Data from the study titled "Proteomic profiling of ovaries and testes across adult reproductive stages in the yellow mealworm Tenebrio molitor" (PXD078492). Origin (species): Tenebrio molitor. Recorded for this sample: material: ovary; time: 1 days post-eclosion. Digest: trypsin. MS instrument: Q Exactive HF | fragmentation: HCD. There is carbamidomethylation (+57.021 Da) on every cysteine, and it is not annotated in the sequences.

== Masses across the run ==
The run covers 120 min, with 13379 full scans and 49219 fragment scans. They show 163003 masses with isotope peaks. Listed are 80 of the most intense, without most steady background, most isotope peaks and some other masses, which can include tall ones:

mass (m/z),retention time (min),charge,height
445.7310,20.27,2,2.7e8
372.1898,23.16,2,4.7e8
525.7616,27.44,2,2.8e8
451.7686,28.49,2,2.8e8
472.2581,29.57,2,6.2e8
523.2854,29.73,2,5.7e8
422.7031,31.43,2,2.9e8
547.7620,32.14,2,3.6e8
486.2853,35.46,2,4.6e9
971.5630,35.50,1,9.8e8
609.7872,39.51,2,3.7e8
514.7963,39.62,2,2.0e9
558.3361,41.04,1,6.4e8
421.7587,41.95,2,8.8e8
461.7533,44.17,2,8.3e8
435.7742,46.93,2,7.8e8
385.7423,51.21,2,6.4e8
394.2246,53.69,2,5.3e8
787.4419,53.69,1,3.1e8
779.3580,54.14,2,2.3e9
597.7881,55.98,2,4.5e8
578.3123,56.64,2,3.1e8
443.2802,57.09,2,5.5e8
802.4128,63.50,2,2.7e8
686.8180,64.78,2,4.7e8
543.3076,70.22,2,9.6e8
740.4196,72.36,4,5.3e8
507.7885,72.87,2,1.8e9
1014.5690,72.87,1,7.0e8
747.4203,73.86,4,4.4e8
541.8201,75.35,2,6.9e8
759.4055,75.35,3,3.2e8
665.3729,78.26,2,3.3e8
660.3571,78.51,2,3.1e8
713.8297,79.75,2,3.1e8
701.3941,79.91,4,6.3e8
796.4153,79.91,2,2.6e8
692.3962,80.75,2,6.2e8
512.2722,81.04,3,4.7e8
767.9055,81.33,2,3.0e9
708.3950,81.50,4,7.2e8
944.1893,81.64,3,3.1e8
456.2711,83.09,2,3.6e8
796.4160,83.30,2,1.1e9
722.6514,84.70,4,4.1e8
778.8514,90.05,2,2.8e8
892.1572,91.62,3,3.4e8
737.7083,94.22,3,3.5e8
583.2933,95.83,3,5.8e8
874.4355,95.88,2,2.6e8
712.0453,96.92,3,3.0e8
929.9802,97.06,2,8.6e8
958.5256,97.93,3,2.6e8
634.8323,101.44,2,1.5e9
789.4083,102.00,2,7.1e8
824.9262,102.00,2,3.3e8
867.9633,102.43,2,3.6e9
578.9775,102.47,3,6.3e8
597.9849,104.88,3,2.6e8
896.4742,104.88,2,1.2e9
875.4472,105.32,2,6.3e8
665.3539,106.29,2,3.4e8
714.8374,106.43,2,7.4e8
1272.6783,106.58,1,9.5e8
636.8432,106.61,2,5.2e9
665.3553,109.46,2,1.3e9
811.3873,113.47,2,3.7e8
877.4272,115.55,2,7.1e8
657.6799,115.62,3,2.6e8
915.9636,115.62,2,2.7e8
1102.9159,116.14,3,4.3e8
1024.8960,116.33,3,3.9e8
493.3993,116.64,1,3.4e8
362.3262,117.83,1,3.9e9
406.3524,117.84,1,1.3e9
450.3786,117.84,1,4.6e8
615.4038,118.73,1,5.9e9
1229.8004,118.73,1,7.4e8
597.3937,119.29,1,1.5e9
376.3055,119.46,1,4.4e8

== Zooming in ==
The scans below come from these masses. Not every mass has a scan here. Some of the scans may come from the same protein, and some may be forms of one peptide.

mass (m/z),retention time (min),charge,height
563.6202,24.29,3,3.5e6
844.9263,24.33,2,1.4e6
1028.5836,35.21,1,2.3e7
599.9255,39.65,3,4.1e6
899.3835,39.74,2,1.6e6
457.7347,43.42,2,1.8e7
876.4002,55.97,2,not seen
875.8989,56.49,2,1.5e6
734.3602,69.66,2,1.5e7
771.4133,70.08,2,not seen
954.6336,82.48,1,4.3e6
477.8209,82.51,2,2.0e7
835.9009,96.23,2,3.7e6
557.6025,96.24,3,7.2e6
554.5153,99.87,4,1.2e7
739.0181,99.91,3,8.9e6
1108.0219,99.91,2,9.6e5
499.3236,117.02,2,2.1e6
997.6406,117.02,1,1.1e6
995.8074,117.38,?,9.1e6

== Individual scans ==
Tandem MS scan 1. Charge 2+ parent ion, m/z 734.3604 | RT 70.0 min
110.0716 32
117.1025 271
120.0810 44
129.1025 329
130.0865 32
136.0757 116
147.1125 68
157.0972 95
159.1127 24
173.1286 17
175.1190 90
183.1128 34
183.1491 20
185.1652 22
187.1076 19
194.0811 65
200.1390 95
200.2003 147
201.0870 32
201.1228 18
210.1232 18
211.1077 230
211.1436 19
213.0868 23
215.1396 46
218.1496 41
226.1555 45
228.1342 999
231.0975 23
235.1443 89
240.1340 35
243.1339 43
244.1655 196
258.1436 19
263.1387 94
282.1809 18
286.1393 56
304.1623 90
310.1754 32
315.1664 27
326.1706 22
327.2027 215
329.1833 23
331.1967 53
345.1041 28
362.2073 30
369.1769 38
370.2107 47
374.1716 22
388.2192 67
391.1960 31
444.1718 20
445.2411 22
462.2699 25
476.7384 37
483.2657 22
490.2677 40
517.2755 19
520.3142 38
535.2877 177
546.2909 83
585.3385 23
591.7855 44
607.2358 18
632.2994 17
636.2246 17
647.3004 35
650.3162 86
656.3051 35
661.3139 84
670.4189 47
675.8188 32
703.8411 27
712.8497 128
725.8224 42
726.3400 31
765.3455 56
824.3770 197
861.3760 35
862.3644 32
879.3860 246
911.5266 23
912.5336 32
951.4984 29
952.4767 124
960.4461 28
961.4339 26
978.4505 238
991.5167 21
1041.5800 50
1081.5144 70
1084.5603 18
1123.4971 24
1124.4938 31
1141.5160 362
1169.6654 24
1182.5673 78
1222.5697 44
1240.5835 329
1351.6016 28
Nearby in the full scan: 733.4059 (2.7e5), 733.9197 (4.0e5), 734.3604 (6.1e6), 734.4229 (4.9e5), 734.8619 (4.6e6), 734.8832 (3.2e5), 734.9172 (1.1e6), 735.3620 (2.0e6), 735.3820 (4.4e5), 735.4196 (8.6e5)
Proposed sequence: VQVYVNDDFGSPK
Assignment confidence: almost certain
Protein: C1 family cathepsin F10 (A0A0B5ITV2)
What each peak is:
y1 147.11
y2 244.17
y3 331.20
y4 388.22
y5 535.29
y6 650.32
y7 765.35
y8 879.39
y9 978.45
y10 1141.52
y11 1240.58
b2 228.13
b3 327.20
b4 490.27
y1-H2O 129.10
y1-NH3 130.09
y2-H2O 226.16
y4-H2O 370.21
y5-H2O 517.28
y6-H2O 632.30
y7-H2O++ 374.17
y8-H2O 861.38
y8-NH3 862.36
y9-H2O 960.45
y9-NH3 961.43
y10-H2O 1123.50
y10-NH3 1124.49
y11-H2O 1222.57
y12-H2O++ 675.82
b2-H2O 210.12
b2-NH3 211.11
b3-NH3 310.18
a2 200.14
a4 462.27
internal VY-CO 235.14
internal VY 263.14
internal NDD 345.10
internal VYV 362.21
internal QVY 391.20
internal VNDD 444.17
imm(F) 120.08
imm(Y) 136.08

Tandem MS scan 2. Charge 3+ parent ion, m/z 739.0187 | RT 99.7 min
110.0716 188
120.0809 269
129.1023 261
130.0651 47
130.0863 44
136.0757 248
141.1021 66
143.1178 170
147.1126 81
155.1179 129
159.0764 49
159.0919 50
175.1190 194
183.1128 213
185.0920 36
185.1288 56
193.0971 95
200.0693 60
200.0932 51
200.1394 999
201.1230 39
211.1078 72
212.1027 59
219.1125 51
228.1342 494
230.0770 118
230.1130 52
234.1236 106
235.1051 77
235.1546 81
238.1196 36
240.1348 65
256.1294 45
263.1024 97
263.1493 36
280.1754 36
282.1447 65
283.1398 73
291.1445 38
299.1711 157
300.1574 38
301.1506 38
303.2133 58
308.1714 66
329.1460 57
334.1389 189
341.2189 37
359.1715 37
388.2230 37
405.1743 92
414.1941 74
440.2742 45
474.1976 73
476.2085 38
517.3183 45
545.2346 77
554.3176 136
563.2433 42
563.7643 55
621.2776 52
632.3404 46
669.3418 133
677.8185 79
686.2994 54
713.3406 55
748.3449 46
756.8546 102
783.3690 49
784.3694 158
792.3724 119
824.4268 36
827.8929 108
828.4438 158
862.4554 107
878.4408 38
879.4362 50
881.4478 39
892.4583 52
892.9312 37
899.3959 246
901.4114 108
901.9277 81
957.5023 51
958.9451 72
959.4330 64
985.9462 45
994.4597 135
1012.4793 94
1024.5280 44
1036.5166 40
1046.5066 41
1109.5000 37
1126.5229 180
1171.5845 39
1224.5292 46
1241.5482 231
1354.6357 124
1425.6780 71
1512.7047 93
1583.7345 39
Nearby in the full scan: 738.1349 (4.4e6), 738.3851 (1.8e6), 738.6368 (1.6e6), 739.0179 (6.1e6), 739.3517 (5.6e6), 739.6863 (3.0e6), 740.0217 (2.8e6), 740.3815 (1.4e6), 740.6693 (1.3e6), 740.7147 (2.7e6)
Proposed sequence: NLADFAASALDNIDDDNHKR
Assignment confidence: almost certain
Protein: C1 family cathepsin F10 (A0A0B5ITV2)
What each peak is:
y1 175.12
y2 303.21
y3 440.27
y4 554.32
y5 669.34
y6 784.37
y7 899.40
y8 1012.48
y9 1126.52
y9++ 563.76
y10 1241.55
y10++ 621.28
y11 1354.64
y11++ 677.82
y12 1425.68
y12++ 713.34
y13 1512.70
y13++ 756.85
y14 1583.73
y14++ 792.37
y15++ 827.89
y17++ 958.95
y18++ 994.46
b2 228.13
b3 299.17
b4 414.19
y9-NH3 1109.50
y10-NH3 1224.53
y13-NH3++ 748.34
y14-H2O++ 783.37
y18-NH3++ 985.95
b2-NH3 211.11
b3-NH3 282.14
a2 200.14
internal AS 159.08
internal LA 185.13
internal AAS-H2O 212.10
internal FA 219.11
internal DN 230.08
internal AAS 230.11
internal DF 263.10
internal LAD 300.16
internal AASA 301.15
internal ADF 334.14
internal ADFA 405.17
imm(H) 110.07
imm(F) 120.08

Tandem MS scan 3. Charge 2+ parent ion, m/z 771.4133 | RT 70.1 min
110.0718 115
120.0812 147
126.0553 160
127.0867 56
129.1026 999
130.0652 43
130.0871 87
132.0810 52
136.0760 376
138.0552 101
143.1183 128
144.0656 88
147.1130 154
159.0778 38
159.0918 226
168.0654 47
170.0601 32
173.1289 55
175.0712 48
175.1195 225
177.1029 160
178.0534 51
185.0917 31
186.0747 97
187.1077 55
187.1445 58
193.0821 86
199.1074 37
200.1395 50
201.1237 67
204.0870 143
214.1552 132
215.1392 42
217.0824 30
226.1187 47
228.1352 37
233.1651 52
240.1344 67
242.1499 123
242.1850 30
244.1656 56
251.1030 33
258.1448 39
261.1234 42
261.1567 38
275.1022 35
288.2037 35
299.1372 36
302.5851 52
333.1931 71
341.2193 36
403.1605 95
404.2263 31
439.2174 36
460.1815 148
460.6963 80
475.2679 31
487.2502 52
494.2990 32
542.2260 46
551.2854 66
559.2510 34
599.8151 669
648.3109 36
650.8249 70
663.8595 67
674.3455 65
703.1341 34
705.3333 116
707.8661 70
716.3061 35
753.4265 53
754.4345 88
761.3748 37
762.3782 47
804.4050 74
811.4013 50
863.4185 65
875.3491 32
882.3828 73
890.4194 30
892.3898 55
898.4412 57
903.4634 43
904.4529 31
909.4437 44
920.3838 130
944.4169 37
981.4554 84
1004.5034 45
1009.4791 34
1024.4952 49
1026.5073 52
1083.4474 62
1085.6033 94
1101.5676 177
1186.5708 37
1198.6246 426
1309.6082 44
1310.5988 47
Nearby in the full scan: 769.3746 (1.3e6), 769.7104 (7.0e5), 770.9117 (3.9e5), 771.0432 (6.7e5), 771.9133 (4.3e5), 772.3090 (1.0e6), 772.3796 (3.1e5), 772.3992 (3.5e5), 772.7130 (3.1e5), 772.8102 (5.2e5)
Proposed sequence: DVKPPTVVGPNFDR via the M+1 peak
Assignment confidence: almost certain
Protein: C1 family cathepsin F10 (A0A0B5ITV2)
What each peak is:
y1 175.12
y5 648.31
y6 705.33
y7 804.41
y8 903.46
y9 1004.50
y10 1101.57
y10++ 551.29
y11 1198.62
y11++ 599.82
y12++ 663.86
a2 187.11
internal PPTVV 494.30
imm(F) 120.08

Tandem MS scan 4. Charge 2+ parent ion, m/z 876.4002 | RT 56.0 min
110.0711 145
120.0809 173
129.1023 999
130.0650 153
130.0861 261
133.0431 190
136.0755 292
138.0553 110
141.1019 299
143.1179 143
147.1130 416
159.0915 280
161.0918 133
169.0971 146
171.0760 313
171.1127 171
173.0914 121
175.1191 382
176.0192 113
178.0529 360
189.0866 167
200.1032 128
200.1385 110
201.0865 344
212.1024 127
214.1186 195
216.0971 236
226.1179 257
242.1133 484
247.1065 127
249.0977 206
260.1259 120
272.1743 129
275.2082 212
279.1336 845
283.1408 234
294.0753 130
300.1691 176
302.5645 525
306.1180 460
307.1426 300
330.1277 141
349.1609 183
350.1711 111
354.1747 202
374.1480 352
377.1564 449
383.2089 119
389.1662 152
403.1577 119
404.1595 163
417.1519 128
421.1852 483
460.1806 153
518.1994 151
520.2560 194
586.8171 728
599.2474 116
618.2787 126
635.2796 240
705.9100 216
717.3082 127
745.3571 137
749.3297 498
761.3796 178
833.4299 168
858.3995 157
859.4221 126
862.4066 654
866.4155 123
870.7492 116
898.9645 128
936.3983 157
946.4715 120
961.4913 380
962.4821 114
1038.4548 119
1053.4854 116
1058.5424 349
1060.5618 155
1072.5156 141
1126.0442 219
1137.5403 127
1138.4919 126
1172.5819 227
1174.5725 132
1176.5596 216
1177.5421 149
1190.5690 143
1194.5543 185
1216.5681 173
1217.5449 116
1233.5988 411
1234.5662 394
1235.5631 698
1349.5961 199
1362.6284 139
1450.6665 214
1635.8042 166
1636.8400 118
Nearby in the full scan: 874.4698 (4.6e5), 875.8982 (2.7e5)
Proposed sequence: STAEEGSQVLNDVNCK via the M+1 peak
Assignment confidence: almost certain
Protein: C1 family cathepsin F10 (A0A0B5ITV2)
What each peak is:
y1 147.11
y2 307.14
y3 421.19
y4 520.26
y5 635.28
y6 749.33
y7 862.41
y8 961.49
y10 1176.56
y11 1233.60
y12 1362.63
b2 189.09
b3 260.13
b4 389.17
b5 518.20
y1-H2O 129.10
y1-NH3 130.09
y3-NH3 404.16
y9-NH3 1072.52
y11-NH3 1216.57
b2-H2O 171.08
b3-H2O 242.11
a2 161.09
internal AEE 330.13
internal VNC 374.15
imm(C(cam)) 133.04

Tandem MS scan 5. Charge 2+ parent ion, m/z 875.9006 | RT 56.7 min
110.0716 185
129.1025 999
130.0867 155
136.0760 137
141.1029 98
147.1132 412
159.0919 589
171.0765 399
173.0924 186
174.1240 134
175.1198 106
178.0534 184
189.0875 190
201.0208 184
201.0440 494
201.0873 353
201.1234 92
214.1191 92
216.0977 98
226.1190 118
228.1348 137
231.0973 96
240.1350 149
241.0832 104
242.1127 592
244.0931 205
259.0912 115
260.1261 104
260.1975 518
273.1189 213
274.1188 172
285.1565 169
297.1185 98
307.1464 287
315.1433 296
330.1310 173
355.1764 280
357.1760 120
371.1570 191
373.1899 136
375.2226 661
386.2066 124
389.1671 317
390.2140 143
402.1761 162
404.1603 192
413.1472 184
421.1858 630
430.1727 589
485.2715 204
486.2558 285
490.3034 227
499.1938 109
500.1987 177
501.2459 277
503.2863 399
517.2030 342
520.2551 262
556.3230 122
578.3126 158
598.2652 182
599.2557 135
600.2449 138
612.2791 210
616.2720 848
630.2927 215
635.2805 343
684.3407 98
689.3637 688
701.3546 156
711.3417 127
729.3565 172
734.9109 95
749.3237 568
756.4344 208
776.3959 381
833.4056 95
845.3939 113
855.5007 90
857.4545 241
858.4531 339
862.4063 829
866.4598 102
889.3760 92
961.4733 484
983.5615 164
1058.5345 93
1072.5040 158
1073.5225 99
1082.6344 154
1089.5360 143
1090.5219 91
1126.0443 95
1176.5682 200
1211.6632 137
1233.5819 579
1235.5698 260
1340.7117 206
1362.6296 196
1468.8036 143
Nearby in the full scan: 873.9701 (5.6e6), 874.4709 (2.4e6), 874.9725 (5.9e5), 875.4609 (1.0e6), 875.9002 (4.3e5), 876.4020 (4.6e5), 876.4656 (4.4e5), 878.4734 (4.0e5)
Proposed sequence: STAEEGSQVLNDVNCK
Assignment confidence: almost certain
Protein: C1 family cathepsin F10 (A0A0B5ITV2)
What each peak is:
y1 147.11
y2 307.15
y3 421.19
y4 520.26
y5 635.28
y6 749.32
y7 862.41
y8 961.47
y9 1089.54
y10 1176.57
y11 1233.58
y12 1362.63
b2 189.09
b3 260.13
b4 389.17
y1-H2O 129.10
y1-NH3 130.09
y3-NH3 404.16
y9-NH3 1072.50
b2-H2O 171.08
b3-H2O 242.11
b4-H2O 371.16
b5-H2O 500.20
internal GSQ 273.12
internal AEE 330.13

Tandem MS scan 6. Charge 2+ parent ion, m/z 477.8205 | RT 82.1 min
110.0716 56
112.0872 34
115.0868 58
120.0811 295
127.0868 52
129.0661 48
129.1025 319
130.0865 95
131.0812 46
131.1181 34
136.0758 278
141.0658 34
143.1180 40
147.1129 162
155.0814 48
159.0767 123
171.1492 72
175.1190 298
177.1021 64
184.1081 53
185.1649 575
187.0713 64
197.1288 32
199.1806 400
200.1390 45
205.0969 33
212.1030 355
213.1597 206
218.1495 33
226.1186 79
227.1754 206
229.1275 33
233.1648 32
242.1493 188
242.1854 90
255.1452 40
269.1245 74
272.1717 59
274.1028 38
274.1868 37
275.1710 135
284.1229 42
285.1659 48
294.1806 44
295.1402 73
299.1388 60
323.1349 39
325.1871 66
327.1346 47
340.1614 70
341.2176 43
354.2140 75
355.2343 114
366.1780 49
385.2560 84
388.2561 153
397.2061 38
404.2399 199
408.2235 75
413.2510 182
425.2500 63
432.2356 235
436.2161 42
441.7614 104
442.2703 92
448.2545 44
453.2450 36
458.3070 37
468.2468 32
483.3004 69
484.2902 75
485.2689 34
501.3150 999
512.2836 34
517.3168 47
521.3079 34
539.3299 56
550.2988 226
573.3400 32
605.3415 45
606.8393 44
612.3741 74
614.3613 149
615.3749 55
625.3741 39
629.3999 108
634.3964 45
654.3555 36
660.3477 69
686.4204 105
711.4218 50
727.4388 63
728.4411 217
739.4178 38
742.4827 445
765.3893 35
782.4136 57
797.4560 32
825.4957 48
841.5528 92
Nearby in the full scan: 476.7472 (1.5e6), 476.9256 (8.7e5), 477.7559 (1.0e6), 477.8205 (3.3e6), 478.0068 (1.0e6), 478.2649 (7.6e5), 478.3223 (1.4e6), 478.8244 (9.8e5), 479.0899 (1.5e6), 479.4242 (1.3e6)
Proposed sequence: IVLQILGAK
Assignment confidence: almost certain
Protein: C1 family cathepsin F10 (A0A0B5ITV2)
What each peak is:
y1 147.11
y2 218.15
y3 275.17
y4 388.26
y6 629.40
y7 742.48
y8 841.55
b2 213.16
y1-H2O 129.10
y1-NH3 130.09
y2-H2O 200.14
y6-NH3 612.37
a2 185.16
Looks chimeric with: RAGFIDASGEFQLDHIK [z=4] - b3 285.17, b4 432.24, y4 512.28, b6 660.35

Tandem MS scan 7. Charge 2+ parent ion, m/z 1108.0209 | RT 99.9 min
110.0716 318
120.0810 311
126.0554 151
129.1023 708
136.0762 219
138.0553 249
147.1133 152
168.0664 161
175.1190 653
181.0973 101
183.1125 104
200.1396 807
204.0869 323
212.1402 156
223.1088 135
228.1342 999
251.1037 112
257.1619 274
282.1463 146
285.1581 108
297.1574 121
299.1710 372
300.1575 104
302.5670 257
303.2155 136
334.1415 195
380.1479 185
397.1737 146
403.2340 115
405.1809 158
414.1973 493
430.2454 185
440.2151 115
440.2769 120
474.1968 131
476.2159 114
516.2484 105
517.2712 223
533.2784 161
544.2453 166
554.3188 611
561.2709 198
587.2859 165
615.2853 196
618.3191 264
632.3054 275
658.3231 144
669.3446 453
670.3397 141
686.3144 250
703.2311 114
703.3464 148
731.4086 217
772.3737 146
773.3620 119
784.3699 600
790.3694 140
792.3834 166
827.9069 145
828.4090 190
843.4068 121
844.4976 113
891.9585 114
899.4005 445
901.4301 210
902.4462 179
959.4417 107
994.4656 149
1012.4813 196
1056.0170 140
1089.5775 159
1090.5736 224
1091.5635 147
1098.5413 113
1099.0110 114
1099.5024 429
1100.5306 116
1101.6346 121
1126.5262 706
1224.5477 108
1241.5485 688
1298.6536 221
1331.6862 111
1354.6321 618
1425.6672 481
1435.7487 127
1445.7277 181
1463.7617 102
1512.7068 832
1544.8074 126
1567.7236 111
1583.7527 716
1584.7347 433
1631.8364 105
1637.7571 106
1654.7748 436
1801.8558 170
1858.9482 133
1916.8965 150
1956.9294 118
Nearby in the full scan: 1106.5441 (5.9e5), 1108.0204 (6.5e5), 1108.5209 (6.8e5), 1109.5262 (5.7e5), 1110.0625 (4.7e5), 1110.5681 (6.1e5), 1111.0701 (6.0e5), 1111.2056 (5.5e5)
Same neutral mass as scan 2, in a different charge state and at about the same time. Recurring here: scan 2's y10, y11, y12, y13, y14, y14++, y15++ and y18++.
Proposed sequence: NLADFAASALDNIDDDNHKR
Assignment confidence: almost certain
Protein: C1 family cathepsin F10 (A0A0B5ITV2)
What each peak is:
y1 175.12
y2 303.22
y3 440.28
y4 554.32
y5 669.34
y6 784.37
y7 899.40
y8 1012.48
y9 1126.53
y10 1241.55
y11 1354.63
y12 1425.67
y13 1512.71
y14 1583.75
y14++ 792.38
y15 1654.77
y15++ 827.91
y16 1801.86
y16++ 901.43
y17 1916.90
y18++ 994.47
b2 228.13
b3 299.17
b4 414.20
b5 561.27
b6 632.31
b7 703.35
b8 790.37
y10-NH3 1224.55
y15-NH3 1637.76
b3-NH3 282.15
b4-NH3 397.17
b5-NH3 544.25
b6-NH3 615.29
b7-NH3 686.31
b8-H2O 772.37
b9-H2O 843.41
b13-H2O 1298.65
a2 200.14
precursor-H2O++ 1099.01
precursor-NH3++ 1099.50
internal LAD 300.16
internal ADF 334.14
internal ADFA 405.18
imm(H) 110.07
imm(F) 120.08
y15++ iso1 828.41

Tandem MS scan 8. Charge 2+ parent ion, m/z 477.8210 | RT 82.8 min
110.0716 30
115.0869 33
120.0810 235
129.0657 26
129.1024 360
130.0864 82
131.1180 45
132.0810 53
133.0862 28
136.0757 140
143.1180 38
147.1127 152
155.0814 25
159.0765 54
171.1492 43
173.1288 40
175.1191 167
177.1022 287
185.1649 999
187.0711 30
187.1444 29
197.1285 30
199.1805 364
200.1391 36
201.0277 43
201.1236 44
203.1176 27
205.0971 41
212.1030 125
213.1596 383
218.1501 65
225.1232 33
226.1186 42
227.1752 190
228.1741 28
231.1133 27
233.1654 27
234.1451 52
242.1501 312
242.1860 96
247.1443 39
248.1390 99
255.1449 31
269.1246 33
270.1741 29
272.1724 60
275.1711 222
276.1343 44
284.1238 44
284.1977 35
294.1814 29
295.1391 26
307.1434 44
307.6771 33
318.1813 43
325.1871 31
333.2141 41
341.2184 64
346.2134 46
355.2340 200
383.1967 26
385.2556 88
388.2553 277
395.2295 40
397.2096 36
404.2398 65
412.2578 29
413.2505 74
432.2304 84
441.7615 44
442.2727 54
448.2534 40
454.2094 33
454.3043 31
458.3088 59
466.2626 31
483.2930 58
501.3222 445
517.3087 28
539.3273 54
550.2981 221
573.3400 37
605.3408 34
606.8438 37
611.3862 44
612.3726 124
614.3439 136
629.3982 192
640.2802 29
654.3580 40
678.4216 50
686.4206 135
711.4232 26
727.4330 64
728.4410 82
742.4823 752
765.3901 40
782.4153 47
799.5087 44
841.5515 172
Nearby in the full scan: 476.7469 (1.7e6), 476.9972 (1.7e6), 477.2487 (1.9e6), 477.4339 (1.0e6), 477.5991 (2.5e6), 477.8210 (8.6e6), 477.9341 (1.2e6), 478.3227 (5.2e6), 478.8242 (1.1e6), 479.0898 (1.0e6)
Same precursor as scan 6. The peaks in common include scan 6's b2, y1, y2, y3, y4, y6, y7 and y8.
Proposed sequence: IVLQILGAK
Assignment confidence: almost certain
Protein: C1 family cathepsin F10 (A0A0B5ITV2)
What each peak is:
y1 147.11
y2 218.15
y3 275.17
y4 388.26
y6 629.40
y7 742.48
y8 841.55
b2 213.16
b4 454.30
y1-H2O 129.10
y1-NH3 130.09
y2-H2O 200.14
y2-NH3 201.12
y6-NH3 612.37
a2 185.16
internal LGA 242.15
internal ILG 284.20
internal VLQ 341.22
internal LQI 355.23
internal QILG 412.26

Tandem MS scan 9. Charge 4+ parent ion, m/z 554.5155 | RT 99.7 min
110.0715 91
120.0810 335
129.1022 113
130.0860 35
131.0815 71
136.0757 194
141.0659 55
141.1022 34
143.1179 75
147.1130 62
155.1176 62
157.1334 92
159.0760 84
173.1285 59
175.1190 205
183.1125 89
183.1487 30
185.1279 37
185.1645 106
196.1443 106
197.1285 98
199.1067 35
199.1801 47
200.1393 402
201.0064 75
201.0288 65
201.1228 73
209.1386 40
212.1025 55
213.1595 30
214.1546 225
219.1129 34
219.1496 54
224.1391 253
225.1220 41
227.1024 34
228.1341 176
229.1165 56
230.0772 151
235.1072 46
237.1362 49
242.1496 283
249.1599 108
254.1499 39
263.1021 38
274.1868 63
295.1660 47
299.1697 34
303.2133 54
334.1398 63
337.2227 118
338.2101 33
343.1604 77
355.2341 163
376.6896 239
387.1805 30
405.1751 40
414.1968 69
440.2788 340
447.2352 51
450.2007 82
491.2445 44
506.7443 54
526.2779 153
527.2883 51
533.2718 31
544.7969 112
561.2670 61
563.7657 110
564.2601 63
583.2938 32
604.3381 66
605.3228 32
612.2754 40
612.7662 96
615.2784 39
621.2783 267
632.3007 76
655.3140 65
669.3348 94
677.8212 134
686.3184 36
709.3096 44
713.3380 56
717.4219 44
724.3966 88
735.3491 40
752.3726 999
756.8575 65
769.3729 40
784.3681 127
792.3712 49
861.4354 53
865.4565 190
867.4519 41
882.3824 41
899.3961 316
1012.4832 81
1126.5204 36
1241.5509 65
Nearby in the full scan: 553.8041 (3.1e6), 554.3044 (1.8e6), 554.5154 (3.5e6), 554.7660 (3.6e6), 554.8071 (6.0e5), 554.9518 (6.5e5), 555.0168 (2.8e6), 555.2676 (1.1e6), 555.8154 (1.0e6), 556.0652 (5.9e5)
Same neutral mass as scan 2, in a different charge state and at about the same time. Shared peaks include scan 2's y9, y9++, y10, y10++, y11++, y12++, y13++ and y14++.
Proposed sequence: NLADFAASALDNIDDDNHKR
Assignment confidence: almost certain
Protein: C1 family cathepsin F10 (A0A0B5ITV2)
What each peak is:
y1 175.12
y2 303.21
y5 669.33
y6 784.37
y7 899.40
y7++ 450.20
y8 1012.48
y8++ 506.74
y9 1126.52
y9++ 563.77
y10 1241.55
y10++ 621.28
y11++ 677.82
y12++ 713.34
y13++ 756.86
y14++ 792.37
b2 228.13
b3 299.17
b4 414.20
b5 561.27
b6 632.30
y10-H2O++ 612.28
y10-NH3++ 612.77
b6-NH3 615.28
b7-NH3 686.32
a2 200.14
a5 533.27
internal ADF 334.14
internal LDN 343.16
internal ADFA 405.18
imm(H) 110.07
imm(F) 120.08

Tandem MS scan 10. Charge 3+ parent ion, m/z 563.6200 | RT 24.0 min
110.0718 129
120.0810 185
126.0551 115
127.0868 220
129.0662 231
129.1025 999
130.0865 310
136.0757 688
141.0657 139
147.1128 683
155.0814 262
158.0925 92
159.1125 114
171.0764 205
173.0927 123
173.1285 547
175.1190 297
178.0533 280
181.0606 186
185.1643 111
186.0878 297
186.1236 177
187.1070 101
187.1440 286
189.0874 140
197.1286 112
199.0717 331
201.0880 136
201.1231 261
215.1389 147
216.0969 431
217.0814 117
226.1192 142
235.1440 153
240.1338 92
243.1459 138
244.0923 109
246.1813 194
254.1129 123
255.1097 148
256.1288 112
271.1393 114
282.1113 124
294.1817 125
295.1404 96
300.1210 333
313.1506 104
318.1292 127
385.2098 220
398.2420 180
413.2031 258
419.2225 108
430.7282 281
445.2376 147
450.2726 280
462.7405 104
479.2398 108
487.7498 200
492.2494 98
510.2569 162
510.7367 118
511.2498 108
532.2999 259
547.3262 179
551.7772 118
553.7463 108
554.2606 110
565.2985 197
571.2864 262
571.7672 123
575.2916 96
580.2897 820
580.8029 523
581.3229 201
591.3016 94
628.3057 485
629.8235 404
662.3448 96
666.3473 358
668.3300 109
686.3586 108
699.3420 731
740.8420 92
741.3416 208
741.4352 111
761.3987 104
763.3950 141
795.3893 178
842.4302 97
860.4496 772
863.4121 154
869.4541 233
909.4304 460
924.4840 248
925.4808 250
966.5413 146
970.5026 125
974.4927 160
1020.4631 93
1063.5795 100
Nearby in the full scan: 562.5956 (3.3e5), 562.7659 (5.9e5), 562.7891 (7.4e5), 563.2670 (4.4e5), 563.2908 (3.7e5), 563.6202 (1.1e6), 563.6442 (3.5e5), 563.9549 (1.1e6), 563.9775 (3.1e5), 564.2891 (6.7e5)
Proposed sequence: ESTLVGGANPTDKNSAK
Assignment confidence: almost certain
Protein: C1 family cathepsin F10 (A0A0B5ITV2)
What each peak is:
y1 147.11
y4 419.22
y5 547.33
y6 662.34
y7 763.40
y8 860.45
y8++ 430.73
y9 974.49
y9++ 487.75
y11++ 551.78
y12++ 580.29
y13++ 629.82
y14++ 686.36
b2 217.08
b3 318.13
y1-H2O 129.10
y1-NH3 130.09
y2-NH3 201.12
y8-H2O 842.43
y9-NH3++ 479.24
y12-H2O++ 571.29
b2-H2O 199.07
b3-H2O 300.12
b4-H2O 413.20
b10-NH3 909.43
a2 189.09
internal GGA 186.09
internal NPT-H2O 295.14
internal NPT 313.15
Looks chimeric with: TNNETDGFVK [z=2] - b2 216.10, y2 246.18, y4 450.27, y5 565.30, y6 666.35, y7 795.39

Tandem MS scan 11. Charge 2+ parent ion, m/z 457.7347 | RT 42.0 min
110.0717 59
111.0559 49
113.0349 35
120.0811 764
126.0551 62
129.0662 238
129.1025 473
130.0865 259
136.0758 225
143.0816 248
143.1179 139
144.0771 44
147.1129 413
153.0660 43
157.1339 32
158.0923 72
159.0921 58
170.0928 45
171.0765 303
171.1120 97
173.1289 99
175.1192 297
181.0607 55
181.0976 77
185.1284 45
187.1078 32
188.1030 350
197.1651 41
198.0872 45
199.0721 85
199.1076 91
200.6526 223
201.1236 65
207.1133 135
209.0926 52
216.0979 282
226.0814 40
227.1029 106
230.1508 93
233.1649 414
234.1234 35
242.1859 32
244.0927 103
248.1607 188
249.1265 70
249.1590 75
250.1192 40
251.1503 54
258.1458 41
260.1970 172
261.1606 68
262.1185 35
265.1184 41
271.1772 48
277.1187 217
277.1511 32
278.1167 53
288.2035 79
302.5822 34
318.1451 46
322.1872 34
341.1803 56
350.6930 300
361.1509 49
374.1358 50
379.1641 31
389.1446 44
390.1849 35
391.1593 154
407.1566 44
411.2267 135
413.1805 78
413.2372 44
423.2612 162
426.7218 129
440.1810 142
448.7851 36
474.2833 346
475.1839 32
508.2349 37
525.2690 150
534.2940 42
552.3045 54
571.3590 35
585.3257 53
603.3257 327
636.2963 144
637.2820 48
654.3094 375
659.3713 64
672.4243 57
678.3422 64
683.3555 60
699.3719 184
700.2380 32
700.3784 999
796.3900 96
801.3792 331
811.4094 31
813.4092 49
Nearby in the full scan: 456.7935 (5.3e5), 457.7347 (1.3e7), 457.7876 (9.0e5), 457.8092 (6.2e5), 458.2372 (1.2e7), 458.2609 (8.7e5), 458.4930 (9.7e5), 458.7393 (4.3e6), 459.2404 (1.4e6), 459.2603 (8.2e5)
Proposed sequence: LFENYTK
Assignment confidence: highly likely
Protein: C1 family cathepsin F10 (A0A0B5ITV2)
What each peak is:
y1 147.11
y2 248.16
y3 411.23
y4 525.27
y5 654.31
y6 801.38
b2 261.16
y1-H2O 129.10
y1-NH3 130.09
y2-H2O 230.15
y4-NH3 508.23
y5-H2O 636.30
y5-NH3 637.28
a2 233.16
internal NYT-H2O 361.15
internal NYT 379.16
internal ENY-H2O 389.14
internal FEN 391.16
internal ENY 407.16
imm(F) 120.08
imm(Y) 136.08

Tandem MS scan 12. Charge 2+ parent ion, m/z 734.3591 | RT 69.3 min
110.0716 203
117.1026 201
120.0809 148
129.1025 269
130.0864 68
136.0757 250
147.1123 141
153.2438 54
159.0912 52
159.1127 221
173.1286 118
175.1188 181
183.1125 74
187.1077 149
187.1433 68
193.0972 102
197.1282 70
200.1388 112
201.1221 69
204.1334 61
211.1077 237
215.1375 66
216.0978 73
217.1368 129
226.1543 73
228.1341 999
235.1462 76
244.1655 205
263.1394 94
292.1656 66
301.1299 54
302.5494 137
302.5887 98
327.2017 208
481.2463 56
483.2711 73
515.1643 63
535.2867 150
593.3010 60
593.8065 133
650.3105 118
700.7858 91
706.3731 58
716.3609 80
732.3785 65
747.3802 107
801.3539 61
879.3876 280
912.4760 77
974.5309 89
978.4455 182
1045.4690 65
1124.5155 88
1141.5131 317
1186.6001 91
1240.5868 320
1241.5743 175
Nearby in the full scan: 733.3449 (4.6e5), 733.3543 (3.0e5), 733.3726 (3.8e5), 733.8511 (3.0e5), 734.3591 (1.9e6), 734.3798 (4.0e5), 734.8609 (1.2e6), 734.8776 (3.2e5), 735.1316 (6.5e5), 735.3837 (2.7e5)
The same precursor as scan 1. The peaks in common include that scan's y1, y2, y5, y6, y8, y9, y10 and y11.
Proposed sequence: VQVYVNDDFGSPK
Assignment confidence: almost certain
Protein: C1 family cathepsin F10 (A0A0B5ITV2)
What each peak is:
y1 147.11
y2 244.17
y5 535.29
y6 650.31
y8 879.39
y9 978.45
y10 1141.51
y11 1240.59
b2 228.13
b3 327.20
y1-H2O 129.10
y1-NH3 130.09
y2-H2O 226.15
b2-NH3 211.11
a2 200.14
internal VY 263.14
imm(F) 120.08
imm(Y) 136.08

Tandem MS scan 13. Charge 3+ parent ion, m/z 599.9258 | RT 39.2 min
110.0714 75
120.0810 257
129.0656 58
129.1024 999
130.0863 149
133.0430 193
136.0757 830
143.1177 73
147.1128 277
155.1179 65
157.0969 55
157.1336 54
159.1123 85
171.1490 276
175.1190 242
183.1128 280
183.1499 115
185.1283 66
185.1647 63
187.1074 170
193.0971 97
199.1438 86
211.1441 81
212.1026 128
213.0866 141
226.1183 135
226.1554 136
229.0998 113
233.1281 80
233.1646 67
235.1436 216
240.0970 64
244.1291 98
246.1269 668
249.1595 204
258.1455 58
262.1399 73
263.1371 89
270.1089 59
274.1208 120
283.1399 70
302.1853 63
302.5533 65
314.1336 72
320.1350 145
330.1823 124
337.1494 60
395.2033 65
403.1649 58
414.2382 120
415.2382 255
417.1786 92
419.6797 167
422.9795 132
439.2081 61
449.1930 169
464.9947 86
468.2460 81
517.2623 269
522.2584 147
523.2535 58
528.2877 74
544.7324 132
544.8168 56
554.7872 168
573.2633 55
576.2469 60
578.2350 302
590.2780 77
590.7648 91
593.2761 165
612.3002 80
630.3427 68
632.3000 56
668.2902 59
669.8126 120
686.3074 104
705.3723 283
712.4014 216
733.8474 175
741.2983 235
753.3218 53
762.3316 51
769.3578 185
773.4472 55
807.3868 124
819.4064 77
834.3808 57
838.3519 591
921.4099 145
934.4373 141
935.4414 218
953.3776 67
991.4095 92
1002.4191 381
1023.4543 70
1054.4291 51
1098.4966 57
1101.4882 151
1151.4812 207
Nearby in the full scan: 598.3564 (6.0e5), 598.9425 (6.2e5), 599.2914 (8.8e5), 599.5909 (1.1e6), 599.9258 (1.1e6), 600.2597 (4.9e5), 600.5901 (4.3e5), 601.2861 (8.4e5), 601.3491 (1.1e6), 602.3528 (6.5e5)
Proposed sequence: CLEDKPTDPYENCR via the M+1 peak
Assignment confidence: almost certain
Protein: C1 family cathepsin F10 (A0A0B5ITV2)
What each peak is:
y1 175.12
y3 449.19
y4 578.24
y5 741.30
y6 838.35
y6++ 419.68
y7 953.38
y8 1054.43
y9 1151.48
y9++ 576.25
y12++ 762.33
b2 274.12
b3 403.16
y12-H2O++ 753.32
a1 133.04
a2 246.13
internal PTD 314.13
imm(Y) 136.08

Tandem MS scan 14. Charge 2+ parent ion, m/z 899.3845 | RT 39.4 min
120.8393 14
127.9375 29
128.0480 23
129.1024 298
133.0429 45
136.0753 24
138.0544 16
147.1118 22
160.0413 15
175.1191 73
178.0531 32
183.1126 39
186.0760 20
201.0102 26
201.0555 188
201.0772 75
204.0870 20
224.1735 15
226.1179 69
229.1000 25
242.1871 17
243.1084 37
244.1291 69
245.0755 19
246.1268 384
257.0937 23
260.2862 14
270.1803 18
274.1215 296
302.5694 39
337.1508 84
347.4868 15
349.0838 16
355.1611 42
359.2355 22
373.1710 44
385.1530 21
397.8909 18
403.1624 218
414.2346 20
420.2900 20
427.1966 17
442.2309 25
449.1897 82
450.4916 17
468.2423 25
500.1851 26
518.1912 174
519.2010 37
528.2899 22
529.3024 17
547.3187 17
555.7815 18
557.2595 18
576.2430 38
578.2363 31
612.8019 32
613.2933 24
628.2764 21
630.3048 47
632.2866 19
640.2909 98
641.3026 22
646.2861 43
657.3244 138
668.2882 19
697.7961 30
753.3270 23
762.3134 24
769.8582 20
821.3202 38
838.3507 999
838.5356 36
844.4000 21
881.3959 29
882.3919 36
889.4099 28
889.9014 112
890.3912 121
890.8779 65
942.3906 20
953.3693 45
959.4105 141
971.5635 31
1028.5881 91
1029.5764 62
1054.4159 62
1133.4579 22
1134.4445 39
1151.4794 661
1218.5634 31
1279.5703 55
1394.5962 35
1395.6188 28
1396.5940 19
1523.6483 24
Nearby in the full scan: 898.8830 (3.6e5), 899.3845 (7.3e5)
Proposed sequence: CLEDKPTDPYENCR via the M+1 peak
Assignment confidence: almost certain
Protein: C1 family cathepsin F10 (A0A0B5ITV2)
What each peak is:
y1 175.12
y3 449.19
y4 578.24
y6 838.35
y7 953.37
y8 1054.42
y9 1151.48
y9++ 576.24
y10 1279.57
y10++ 640.29
y11 1394.60
y11++ 697.80
y12 1523.65
y12++ 762.31
b2 274.12
b3 403.16
b4 518.19
b5 646.29
b8 959.41
y6-NH3 821.32
y8-NH3++ 519.20
y9-H2O 1133.46
y9-NH3 1134.44
y12-H2O++ 753.33
b3-H2O 385.15
b4-H2O 500.19
b5-H2O 628.28
b8-NH3 942.39
a1 133.04
a2 246.13
internal DK 244.13
internal ED 245.08
internal EDK-H2O 355.16
internal EDK 373.17
internal DKPT 442.23
imm(Y) 136.08

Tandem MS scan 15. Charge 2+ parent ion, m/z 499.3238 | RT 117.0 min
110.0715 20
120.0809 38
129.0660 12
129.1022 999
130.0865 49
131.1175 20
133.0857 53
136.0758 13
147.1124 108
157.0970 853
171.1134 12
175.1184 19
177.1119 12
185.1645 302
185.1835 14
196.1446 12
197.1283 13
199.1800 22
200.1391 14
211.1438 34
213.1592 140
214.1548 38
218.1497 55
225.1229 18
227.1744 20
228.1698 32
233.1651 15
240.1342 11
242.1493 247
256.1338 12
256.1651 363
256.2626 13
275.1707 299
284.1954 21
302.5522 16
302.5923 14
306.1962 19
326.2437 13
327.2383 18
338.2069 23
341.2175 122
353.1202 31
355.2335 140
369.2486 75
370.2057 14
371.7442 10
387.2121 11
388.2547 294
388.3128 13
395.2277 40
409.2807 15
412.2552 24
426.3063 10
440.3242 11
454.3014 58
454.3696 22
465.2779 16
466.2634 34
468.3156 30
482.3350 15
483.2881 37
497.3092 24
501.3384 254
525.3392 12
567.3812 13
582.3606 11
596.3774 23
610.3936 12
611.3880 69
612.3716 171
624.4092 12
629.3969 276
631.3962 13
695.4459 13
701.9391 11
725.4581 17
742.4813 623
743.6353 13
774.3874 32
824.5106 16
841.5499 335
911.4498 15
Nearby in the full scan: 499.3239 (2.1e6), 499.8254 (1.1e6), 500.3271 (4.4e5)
Relative to scan 8, this peptide measures about 43.01 Da heavier. Shared peaks include scan 8's y1, y2, y3, y4, y6, y7 and y8. Moved by the same mass: scan 8's b2 to 256.17, b4 to 497.31.
Proposed sequence: [Carbamyl]-IVLQILGAK
Assignment confidence: highly likely
Protein: C1 family cathepsin F10 (A0A0B5ITV2)
What each peak is:
y1 147.11
y2 218.15
y3 275.17
y4 388.25
y5 501.34
y6 629.40
y7 742.48
y7++ 371.74
y8 841.55
b1 157.10
b2 256.17
b3 369.25
b4 497.31
b5 610.39
y1-NH3 130.09
y2-H2O 200.14
y6-NH3 612.37
y7-NH3 725.46
a1 129.10
a2 228.17
internal GA 129.07
internal LG 171.11
internal VL-CO 185.16
internal IL-CO 199.18
internal VL 213.16
internal LQ-CO 214.15
internal IL 227.17
internal LQ 242.15
internal ILG 284.20
internal VLQ 341.22
internal LQI 355.23
internal QILG 412.26
internal VLQI 454.30
internal LQIL 468.32

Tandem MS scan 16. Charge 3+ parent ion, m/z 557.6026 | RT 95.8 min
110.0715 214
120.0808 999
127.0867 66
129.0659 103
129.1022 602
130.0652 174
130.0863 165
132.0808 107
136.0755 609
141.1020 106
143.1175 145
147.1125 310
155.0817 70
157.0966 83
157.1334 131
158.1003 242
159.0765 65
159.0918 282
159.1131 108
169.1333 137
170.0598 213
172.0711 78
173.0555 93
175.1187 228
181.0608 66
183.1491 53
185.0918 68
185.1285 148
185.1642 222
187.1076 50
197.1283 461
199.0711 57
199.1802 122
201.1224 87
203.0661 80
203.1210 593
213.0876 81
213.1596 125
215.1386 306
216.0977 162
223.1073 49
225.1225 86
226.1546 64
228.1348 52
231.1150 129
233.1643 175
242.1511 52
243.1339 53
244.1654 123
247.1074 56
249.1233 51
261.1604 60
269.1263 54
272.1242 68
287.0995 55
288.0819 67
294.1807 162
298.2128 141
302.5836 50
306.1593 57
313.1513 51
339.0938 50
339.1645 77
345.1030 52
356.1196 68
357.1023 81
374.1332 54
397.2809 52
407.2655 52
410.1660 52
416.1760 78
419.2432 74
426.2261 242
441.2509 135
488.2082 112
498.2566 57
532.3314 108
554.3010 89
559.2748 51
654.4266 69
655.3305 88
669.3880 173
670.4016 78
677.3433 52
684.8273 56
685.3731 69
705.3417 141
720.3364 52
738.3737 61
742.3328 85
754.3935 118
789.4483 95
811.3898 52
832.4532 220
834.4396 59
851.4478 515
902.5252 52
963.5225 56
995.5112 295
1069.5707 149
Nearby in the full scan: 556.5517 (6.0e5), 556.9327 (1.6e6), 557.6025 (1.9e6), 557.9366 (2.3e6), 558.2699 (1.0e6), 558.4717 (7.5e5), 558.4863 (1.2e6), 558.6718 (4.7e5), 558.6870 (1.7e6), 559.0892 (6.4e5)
Proposed sequence: MVGDDGVYYHLIMR via the M+2 peak
Assignment confidence: almost certain
Protein: C1 family cathepsin F10 (A0A0B5ITV2)
What each peak is:
y1 175.12
y2 306.16
y3 419.24
y4 532.33
y5 669.39
y6 832.45
y7 995.51
y7++ 498.26
b2 231.12
a2 203.12
internal VGD 272.12
internal GDD 288.08
internal GDDG 345.10
imm(H) 110.07
imm(Y) 136.08

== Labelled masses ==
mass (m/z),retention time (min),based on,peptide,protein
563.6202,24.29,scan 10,ESTLVGGANPTDKNSAK,C1 family cathepsin F10 (A0A0B5ITV2)
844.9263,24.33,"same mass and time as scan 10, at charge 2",ESTLVGGANPTDKNSAK,C1 family cathepsin F10 (A0A0B5ITV2)
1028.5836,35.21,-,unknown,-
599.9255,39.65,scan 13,CLEDKPTDPYENCR via the M+1 peak,C1 family cathepsin F10 (A0A0B5ITV2)
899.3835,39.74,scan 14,CLEDKPTDPYENCR via the M+1 peak,C1 family cathepsin F10 (A0A0B5ITV2)
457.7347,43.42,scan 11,LFENYTK,C1 family cathepsin F10 (A0A0B5ITV2)
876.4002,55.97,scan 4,STAEEGSQVLNDVNCK via the M+1 peak,C1 family cathepsin F10 (A0A0B5ITV2)
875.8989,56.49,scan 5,STAEEGSQVLNDVNCK,C1 family cathepsin F10 (A0A0B5ITV2)
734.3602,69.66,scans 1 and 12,VQVYVNDDFGSPK,C1 family cathepsin F10 (A0A0B5ITV2)
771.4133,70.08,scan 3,DVKPPTVVGPNFDR via the M+1 peak,C1 family cathepsin F10 (A0A0B5ITV2)
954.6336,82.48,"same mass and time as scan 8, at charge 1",IVLQILGAK,C1 family cathepsin F10 (A0A0B5ITV2)
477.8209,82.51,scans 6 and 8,IVLQILGAK,C1 family cathepsin F10 (A0A0B5ITV2)
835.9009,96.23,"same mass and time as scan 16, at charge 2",MVGDDGVYYHLIMR via the M+2 peak,C1 family cathepsin F10 (A0A0B5ITV2)
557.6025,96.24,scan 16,MVGDDGVYYHLIMR via the M+2 peak,C1 family cathepsin F10 (A0A0B5ITV2)
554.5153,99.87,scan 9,NLADFAASALDNIDDDNHKR,C1 family cathepsin F10 (A0A0B5ITV2)
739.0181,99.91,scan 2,NLADFAASALDNIDDDNHKR,C1 family cathepsin F10 (A0A0B5ITV2)
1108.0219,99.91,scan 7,NLADFAASALDNIDDDNHKR,C1 family cathepsin F10 (A0A0B5ITV2)
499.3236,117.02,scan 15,[Carbamyl]-IVLQILGAK,C1 family cathepsin F10 (A0A0B5ITV2)
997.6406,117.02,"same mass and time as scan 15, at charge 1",[Carbamyl]-IVLQILGAK,C1 family cathepsin F10 (A0A0B5ITV2)
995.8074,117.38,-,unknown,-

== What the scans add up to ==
- Scans 1, 2, 3, 4, 5, 6, 7, 8, 9, 10, 11, 12, 13, 14, 15 and 16: 9 peptides of C1 family cathepsin F10 (A0A0B5ITV2). These scans cover residues 101-116, 301-314, 560-588, 590-603, 609-622, 625-631, 635-647 and 674-690 of its 1239 residues.